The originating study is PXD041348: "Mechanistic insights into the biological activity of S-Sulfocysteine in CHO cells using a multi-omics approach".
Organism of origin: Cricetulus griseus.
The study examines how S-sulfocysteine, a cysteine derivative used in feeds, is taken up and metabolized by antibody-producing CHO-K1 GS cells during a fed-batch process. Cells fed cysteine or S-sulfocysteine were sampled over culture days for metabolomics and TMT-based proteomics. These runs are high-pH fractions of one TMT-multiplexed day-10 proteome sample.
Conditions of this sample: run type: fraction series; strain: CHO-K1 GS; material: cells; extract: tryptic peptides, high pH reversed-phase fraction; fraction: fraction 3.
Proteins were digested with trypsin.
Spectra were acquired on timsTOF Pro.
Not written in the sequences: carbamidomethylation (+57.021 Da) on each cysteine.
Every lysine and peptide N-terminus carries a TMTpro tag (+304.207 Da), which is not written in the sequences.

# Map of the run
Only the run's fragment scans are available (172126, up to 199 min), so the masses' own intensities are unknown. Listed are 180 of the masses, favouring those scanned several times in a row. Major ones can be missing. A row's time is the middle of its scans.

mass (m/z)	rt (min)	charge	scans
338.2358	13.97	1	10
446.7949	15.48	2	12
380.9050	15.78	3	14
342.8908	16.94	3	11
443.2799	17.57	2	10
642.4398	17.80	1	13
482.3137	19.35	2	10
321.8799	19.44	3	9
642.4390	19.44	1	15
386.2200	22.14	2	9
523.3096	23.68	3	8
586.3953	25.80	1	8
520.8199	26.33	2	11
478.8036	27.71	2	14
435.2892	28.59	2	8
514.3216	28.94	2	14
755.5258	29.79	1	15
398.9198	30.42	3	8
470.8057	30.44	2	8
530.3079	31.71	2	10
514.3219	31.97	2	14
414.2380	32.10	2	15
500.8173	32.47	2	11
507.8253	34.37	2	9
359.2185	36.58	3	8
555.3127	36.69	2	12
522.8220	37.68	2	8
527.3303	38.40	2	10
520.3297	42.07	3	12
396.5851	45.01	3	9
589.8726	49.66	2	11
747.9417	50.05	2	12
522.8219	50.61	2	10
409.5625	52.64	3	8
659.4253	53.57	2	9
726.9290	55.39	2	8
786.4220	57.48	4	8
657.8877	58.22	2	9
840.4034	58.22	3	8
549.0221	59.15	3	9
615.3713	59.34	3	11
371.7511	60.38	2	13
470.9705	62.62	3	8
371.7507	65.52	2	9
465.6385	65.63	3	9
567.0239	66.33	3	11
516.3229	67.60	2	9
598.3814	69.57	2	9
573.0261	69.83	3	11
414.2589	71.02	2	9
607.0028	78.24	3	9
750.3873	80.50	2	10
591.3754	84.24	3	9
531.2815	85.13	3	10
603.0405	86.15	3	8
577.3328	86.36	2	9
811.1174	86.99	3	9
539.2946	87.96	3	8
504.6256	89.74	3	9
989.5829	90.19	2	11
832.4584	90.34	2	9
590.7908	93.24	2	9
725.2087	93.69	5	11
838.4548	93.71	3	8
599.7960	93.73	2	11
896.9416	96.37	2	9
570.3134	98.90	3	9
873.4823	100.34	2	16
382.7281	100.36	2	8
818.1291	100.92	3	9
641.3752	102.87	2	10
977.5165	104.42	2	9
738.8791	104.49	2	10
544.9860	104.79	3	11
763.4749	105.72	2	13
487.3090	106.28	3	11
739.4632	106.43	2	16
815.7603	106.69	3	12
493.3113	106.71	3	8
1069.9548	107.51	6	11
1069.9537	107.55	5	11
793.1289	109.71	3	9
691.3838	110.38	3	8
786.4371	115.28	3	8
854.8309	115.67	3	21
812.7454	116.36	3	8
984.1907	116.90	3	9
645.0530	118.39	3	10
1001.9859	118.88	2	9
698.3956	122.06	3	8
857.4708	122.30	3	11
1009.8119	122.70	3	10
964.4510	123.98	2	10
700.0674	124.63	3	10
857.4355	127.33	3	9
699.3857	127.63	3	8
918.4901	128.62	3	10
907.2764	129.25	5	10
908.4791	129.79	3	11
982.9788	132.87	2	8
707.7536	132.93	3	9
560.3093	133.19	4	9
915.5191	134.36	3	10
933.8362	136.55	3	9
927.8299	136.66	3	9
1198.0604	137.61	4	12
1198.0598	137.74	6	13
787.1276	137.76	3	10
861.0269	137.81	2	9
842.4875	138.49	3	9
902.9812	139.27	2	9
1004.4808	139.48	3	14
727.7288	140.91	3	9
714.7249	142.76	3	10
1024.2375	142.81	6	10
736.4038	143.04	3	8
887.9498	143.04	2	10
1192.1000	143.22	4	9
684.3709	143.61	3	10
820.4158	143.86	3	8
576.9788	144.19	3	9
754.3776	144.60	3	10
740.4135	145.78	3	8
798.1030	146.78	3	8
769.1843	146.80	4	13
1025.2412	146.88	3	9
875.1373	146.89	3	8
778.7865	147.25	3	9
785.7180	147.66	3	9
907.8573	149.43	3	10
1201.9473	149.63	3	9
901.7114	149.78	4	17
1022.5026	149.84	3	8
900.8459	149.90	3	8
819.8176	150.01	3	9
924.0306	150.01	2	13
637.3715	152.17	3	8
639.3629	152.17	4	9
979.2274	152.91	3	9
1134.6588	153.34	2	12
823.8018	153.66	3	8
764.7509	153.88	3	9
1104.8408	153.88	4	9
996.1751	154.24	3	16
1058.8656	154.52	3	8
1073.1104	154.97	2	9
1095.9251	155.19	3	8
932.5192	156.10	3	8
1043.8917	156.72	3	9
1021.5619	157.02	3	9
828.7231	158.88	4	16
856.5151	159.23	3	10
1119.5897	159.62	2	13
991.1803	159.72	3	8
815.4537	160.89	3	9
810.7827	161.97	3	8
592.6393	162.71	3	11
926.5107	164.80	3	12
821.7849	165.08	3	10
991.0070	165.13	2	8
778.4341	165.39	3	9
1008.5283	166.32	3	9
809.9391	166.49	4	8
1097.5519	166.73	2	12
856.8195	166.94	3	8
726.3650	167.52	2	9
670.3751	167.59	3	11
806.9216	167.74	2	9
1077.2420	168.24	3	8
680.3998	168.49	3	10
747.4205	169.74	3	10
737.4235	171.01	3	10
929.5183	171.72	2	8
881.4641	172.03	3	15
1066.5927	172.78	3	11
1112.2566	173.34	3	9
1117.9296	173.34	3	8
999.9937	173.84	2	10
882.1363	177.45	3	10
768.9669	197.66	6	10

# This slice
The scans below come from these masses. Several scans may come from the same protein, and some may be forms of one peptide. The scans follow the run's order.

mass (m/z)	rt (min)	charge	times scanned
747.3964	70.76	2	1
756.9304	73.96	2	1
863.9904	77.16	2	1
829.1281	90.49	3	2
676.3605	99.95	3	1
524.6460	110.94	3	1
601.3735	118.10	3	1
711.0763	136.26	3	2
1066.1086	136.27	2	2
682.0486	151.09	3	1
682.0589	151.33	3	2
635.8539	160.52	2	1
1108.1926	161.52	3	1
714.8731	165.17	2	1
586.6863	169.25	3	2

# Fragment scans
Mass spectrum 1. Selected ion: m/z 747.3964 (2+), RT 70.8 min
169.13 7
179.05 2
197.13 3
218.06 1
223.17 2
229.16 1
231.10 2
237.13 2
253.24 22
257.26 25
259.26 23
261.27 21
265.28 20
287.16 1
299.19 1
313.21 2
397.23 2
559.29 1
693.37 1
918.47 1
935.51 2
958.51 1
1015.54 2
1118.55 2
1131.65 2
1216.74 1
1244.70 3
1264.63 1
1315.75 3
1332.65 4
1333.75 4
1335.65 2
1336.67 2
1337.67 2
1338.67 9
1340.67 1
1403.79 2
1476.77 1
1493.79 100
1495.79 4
Peptide matches:
- ACGVSRPVIAC 0.90
From: NHP2-like protein 1 (LOC100772188, A0A8C2MLV1)
Peaks accounted for:
1493.79,parent
1315.75,b10
1244.70,b9
1015.54,b7-NH3
1118.55,y10
935.51,b6
559.29,y5
918.47,b6-NH3
958.51,y9

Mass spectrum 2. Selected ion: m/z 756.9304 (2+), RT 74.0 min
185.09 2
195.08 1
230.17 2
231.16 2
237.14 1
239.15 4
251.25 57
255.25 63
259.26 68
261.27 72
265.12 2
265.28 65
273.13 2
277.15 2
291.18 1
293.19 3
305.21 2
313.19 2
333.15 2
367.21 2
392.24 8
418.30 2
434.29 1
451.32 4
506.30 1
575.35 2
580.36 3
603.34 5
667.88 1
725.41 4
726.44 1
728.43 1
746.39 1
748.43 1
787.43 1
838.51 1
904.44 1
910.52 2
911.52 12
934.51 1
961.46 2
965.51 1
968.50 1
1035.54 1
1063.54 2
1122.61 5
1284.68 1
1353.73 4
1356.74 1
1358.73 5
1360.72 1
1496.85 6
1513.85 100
Peptide matches:
- SREEQQK 0.30
From: Alpha-protein kinase 2 (Alpk2, A0A9J7GR05), if the peptide is right
Peaks accounted for:
392.24,b1
451.32,y1
934.51,b5
434.29,y1-NH3
748.43,parent-NH3++
965.51,y5

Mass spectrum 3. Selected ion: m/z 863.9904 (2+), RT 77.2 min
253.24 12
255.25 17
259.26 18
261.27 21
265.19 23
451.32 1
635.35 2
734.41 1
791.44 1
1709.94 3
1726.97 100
Peptide matches:
- CAVVGNSGNLK 0.90
From: CMP-N-acetylneuraminate-beta-galactosamide-alpha-2,3-sialyltransferase 1 (LOC113830645, A0A9J7GNI7)
Peaks accounted for:
1726.97,parent
635.35,b3
791.44,b5
734.41,b4
451.32,y1

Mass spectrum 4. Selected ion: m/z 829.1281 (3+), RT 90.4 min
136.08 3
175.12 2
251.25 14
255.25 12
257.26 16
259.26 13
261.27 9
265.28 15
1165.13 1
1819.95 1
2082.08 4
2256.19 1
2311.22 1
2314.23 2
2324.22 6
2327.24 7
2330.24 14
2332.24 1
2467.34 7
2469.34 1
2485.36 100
Peptide matches:
- VYVGNLGNNGNKTELER 0.60
From: Serine/arginine-rich splicing factor 3 (Srsf3, A0A8C2M7D2), if the peptide is right
Peaks accounted for:
2485.36,parent
2082.08,y16
136.08,immonium Y
175.12,y1
1819.95,y14
2311.22,b16

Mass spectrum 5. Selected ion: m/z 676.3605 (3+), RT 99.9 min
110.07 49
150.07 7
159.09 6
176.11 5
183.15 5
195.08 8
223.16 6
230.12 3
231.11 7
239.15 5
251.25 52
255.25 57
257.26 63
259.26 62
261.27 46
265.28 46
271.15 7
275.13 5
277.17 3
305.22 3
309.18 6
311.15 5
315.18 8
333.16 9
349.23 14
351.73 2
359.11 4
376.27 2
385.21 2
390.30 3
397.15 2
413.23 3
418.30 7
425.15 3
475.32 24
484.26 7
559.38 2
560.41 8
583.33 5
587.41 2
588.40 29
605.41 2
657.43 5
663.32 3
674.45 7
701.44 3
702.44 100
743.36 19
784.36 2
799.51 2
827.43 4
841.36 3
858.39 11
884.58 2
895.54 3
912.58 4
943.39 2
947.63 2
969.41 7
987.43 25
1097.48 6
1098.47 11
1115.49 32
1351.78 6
Peptide matches:
- LGLNPLQEDCVATHR 0.99
From: Hexokinase-2 (Hk2, A0A8C2QCS1)
Peaks accounted for:
702.44,b4
110.07,immonium H
1115.49,y9
588.40,b3
987.43,y8
475.32,b2
743.36,y6
1098.47,y9-NH3
858.39,y7
560.41,a3
484.26,y4
418.30,b1
969.41,y8-H2O
1097.48,y9-H2O
583.33,y5
912.58,b6
305.22,cleaved tag
390.30,a1
841.36,y7-NH3
413.23,y3
799.51,b5

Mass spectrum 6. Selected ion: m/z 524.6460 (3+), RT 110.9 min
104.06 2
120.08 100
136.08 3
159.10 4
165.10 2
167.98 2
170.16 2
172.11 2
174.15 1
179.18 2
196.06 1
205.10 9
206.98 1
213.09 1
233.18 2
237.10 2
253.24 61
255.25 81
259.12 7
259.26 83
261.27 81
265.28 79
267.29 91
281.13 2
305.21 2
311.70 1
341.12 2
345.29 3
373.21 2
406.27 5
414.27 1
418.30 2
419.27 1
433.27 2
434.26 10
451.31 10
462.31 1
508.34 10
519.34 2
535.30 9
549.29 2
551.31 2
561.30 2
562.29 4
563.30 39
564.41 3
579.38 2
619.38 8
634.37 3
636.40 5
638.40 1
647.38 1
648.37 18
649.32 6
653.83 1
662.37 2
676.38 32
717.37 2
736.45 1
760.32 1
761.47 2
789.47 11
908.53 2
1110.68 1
Peptide matches:
- EELLFQGK 0.99
From: Hexokinase-2 (Hk2, A0A8C2QCS1)
Peaks accounted for:
120.08,immonium F
563.30,b2
676.38,b3
789.47,b4
508.34,y2
451.31,y1
434.26,b1
535.30,a2
619.38,y3-NH3
406.27,a1
636.40,y3
305.21,cleaved tag
761.47,a4

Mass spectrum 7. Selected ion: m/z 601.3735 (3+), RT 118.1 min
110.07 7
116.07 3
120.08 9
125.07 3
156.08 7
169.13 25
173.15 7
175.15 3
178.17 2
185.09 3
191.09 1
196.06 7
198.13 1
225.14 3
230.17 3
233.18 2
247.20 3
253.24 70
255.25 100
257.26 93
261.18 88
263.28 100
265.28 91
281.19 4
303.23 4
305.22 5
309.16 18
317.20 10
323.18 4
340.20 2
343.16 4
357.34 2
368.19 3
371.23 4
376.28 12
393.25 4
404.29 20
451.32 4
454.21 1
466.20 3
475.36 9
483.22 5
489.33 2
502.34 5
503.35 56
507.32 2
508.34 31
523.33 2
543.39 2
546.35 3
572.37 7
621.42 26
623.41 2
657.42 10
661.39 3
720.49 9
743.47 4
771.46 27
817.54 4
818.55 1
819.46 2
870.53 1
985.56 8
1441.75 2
Peptide matches:
- VVPGNVDPVLGK 0.99
From: CMP-N-acetylneuraminate-beta-galactosamide-alpha-2,3-sialyltransferase 1 (LOC113830645, A0A9J7GNI7)
Peaks accounted for:
503.35,b2
508.34,y2
771.46,b5
621.42,y3
404.29,b1
657.42,b4
720.49,y4
985.56,b7
483.22,int PGNVD
743.47,a5
451.32,y1
817.54,y5
368.19,int VPGN
507.32,y7-H2O++
870.53,b6

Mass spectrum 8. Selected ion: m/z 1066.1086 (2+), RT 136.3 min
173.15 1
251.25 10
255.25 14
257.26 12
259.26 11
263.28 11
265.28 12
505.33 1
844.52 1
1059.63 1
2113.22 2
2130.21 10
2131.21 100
Peptide matches:
- LSPELLTTGSFETK 0.60
From: Hexokinase-2 (Hk2, A0A8C2QCS1), if the peptide is right
Peaks accounted for:
2131.21,parent
505.33,b2
844.52,b5

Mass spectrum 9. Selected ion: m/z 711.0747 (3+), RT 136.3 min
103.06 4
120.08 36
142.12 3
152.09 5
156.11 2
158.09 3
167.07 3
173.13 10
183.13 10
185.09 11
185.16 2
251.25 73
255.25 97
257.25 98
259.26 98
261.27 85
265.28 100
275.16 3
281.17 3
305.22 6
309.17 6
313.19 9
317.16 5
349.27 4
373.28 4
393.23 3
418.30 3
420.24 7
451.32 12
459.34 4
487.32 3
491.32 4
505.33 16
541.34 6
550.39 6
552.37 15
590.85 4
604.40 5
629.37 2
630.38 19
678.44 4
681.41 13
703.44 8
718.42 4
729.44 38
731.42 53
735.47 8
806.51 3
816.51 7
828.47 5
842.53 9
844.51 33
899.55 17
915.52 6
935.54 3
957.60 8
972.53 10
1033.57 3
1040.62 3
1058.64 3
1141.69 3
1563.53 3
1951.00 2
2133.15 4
Peptide matches:
- LSPELLTTGSFETK 0.99
From: Hexokinase-2 (Hk2, A0A8C2QCS1)
Peaks accounted for:
731.42,b4
120.08,immonium F
844.51,b5
505.33,b2
552.37,y2
681.41,y3
451.32,y1
972.53,y6
957.60,b6
816.51,a5
915.52,y5
828.47,y4
418.30,b1
1141.69,b8-H2O
487.32,b2-H2O
1058.64,b7
1040.62,b7-H2O

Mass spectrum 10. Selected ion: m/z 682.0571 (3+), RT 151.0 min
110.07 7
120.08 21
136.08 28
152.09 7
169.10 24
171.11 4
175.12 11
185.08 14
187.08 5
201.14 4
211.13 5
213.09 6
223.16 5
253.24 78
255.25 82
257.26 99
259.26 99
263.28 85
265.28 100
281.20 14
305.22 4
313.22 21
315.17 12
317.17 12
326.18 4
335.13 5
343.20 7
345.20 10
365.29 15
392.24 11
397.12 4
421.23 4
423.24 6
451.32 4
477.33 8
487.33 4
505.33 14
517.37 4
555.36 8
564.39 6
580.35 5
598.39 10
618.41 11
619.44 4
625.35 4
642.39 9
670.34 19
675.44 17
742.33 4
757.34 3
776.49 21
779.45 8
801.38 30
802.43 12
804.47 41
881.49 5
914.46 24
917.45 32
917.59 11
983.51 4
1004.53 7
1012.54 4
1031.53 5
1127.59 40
Peptide matches:
- SLLGELPIDCSPALVR 0.90
From: GATOR complex protein NPRL3 (Nprl3, A0A9J7JUB2)
Peaks accounted for:
804.47,b5
1127.59,y10
917.45,y8
776.49,a5
675.44,b4
505.33,b2
802.43,y7
618.41,b3
392.24,b1
642.39,y6
477.33,a2
555.36,y5
487.33,b2-H2O
1012.54,y9-H2O

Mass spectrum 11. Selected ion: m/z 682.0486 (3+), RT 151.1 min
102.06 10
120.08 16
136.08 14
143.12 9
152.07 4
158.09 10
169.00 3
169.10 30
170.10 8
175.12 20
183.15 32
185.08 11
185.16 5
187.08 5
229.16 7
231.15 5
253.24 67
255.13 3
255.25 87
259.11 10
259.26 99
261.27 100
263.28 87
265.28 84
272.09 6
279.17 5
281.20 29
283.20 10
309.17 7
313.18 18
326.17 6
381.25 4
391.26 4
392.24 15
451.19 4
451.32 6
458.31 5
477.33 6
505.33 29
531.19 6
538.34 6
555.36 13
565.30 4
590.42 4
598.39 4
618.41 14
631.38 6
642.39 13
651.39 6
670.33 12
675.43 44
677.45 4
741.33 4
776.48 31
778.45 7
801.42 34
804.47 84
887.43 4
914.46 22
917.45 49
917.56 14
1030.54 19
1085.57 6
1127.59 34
Same precursor as scan 10 and at about the same time. Recurring here: that scan's b2, b3, b4, b5, y5, y6, y8 and y10.
Peptide matches:
- SLLGELPIDCSPALVR 0.99
From: GATOR complex protein NPRL3 (Nprl3, A0A9J7JUB2)
Peaks accounted for:
804.47,b5
917.45,y8
675.43,b4
1127.59,y10
776.48,a5
505.33,b2
175.12,y1
1030.54,y9
392.24,b1
618.41,b3
917.56,b6
642.39,y6
555.36,y5
158.09,y1-NH3
538.34,y5-NH3
326.17,int PID
477.33,a2
458.31,y4
381.25,int PALV
590.42,a3

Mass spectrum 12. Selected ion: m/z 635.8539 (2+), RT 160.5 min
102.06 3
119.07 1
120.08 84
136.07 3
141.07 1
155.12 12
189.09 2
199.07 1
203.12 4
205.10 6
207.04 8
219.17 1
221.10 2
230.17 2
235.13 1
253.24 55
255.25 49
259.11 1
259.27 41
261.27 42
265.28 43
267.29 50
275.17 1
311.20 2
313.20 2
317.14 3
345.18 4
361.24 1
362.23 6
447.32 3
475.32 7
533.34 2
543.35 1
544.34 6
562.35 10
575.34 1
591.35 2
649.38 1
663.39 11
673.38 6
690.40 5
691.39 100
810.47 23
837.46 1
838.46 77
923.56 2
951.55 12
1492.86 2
Peptide matches:
- GISEFIVMA 0.99
From: NHP2-like protein 1 (LOC100772188, A0A8C2MLV1)
Peaks accounted for:
691.39,b4
120.08,immonium F
838.46,b5
810.47,a5
951.55,b6
663.39,a4
562.35,b3
475.32,b2
544.34,b3-H2O
673.38,b4-H2O
362.23,b1
447.32,a2

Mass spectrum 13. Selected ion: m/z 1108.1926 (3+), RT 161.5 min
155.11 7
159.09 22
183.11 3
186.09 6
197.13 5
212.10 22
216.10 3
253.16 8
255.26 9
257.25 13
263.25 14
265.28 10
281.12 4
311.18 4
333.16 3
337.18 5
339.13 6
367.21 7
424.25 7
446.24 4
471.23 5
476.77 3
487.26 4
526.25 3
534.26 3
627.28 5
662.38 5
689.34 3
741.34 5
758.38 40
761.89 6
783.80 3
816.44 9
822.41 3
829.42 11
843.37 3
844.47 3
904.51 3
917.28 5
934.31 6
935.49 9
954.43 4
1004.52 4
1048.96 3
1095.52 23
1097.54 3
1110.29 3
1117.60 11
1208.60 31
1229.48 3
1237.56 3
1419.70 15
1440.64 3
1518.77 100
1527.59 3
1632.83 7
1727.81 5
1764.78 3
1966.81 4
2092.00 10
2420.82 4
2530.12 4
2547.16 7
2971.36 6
Peptide matches: unassigned

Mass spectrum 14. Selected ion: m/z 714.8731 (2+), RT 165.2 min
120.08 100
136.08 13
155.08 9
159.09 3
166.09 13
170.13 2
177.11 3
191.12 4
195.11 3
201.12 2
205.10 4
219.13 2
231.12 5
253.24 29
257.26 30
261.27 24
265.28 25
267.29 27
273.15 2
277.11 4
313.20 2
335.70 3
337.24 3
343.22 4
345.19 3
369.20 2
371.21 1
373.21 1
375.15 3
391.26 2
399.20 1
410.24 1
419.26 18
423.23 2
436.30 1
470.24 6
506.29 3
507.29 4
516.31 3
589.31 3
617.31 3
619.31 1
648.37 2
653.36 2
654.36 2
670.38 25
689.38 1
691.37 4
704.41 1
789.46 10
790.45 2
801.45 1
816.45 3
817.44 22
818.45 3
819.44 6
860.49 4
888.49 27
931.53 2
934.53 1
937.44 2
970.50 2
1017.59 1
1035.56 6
Peptide matches:
- NPPGFAFVEF 0.99
From: Serine/arginine-rich splicing factor 3 (Srsf3, A0A8C2M7D2)
Peaks accounted for:
120.08,immonium F
888.49,b6
670.38,b4
419.26,b1
166.09,y1
155.08,int PG
1035.56,b7
470.24,int PPGFA
860.49,a6
205.10,int GF
277.11,y2-H2O
516.31,b2
195.11,int PP
617.31,int PPGFAF
653.36,b4-NH3
391.26,a1
399.20,int PPGF

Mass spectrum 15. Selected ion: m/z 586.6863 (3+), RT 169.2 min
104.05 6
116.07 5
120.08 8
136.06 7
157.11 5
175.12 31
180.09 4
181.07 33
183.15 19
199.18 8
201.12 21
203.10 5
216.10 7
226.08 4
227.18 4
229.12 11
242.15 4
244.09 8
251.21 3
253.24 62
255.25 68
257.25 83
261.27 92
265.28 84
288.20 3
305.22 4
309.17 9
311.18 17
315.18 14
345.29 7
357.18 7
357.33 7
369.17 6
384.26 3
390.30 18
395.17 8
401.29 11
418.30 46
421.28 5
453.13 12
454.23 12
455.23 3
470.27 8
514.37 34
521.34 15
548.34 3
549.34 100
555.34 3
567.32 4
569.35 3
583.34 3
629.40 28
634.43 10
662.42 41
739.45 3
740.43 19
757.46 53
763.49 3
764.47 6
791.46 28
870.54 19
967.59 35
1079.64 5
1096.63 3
Peptide matches:
- LMIEPLQDILIR 0.99
From: Cullin-2 (Cul2, G3HT32)
Peaks accounted for:
549.34,b2
757.46,y6
418.30,b1
662.42,b3
967.59,y8
514.37,y4
175.12,y1
791.46,b4
629.40,y5
201.12,int DI-CO
740.43,y6-NH3
870.54,y7
390.30,a1
521.34,a2
401.29,y3
229.12,int DI
634.43,a3
244.09,int QD
104.05,immonium M
305.22,cleaved tag
567.32,int PLQDI
242.15,int LQ
1096.63,y9
288.20,y2
384.26,y3-NH3
739.45,y6-H2O

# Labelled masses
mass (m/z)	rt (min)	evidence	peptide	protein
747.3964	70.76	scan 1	ACGVSRPVIAC	NHP2-like protein 1 (A0A8C2MLV1)
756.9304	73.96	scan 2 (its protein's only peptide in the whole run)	SREEQQK (only a guess)	Alpk2, if the peptide is right (rests on one peptide)
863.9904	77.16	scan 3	CAVVGNSGNLK	CMP-N-acetylneuraminate-beta-galactosamide-alpha-2,3-sialyltransferase 1 (A0A9J7GNI7)
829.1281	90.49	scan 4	VYVGNLGNNGNKTELER (uncertain)	Srsf3, if the peptide is right
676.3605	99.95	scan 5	LGLNPLQEDCVATHR	Hk2
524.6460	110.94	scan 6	EELLFQGK	Hk2
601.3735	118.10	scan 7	VVPGNVDPVLGK	CMP-N-acetylneuraminate-beta-galactosamide-alpha-2,3-sialyltransferase 1 (A0A9J7GNI7)
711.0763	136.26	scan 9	LSPELLTTGSFETK	Hk2
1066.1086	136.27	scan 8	LSPELLTTGSFETK (uncertain)	Hk2, if the peptide is right
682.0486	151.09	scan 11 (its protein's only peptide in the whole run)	SLLGELPIDCSPALVR	Nprl3 (rests on one peptide)
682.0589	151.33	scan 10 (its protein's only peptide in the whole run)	SLLGELPIDCSPALVR	Nprl3 (rests on one peptide)
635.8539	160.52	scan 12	GISEFIVMA	NHP2-like protein 1 (A0A8C2MLV1)
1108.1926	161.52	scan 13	not assigned	-
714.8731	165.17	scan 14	NPPGFAFVEF	Srsf3
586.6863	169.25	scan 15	LMIEPLQDILIR	Cul2

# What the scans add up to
- Scans 1 and 12: 2 peptides of NHP2-like protein 1 (LOC100772188, A0A8C2MLV1). These scans cover residues 50-58 and 93-103 of its 129 residues.
- Scans 3 and 7: 2 peptides of CMP-N-acetylneuraminate-beta-galactosamide-alpha-2,3-sialyltransferase 1 (LOC113830645, A0A9J7GNI7). These scans cover residues 123-134 and 142-152 of its 340 residues.
- Scans 5, 6 and 9: 3 peptides of Hexokinase-2 (Hk2, A0A8C2QCS1). These scans cover residues 316-337 and 359-373 of its 917 residues. Scan 8 may belong here too.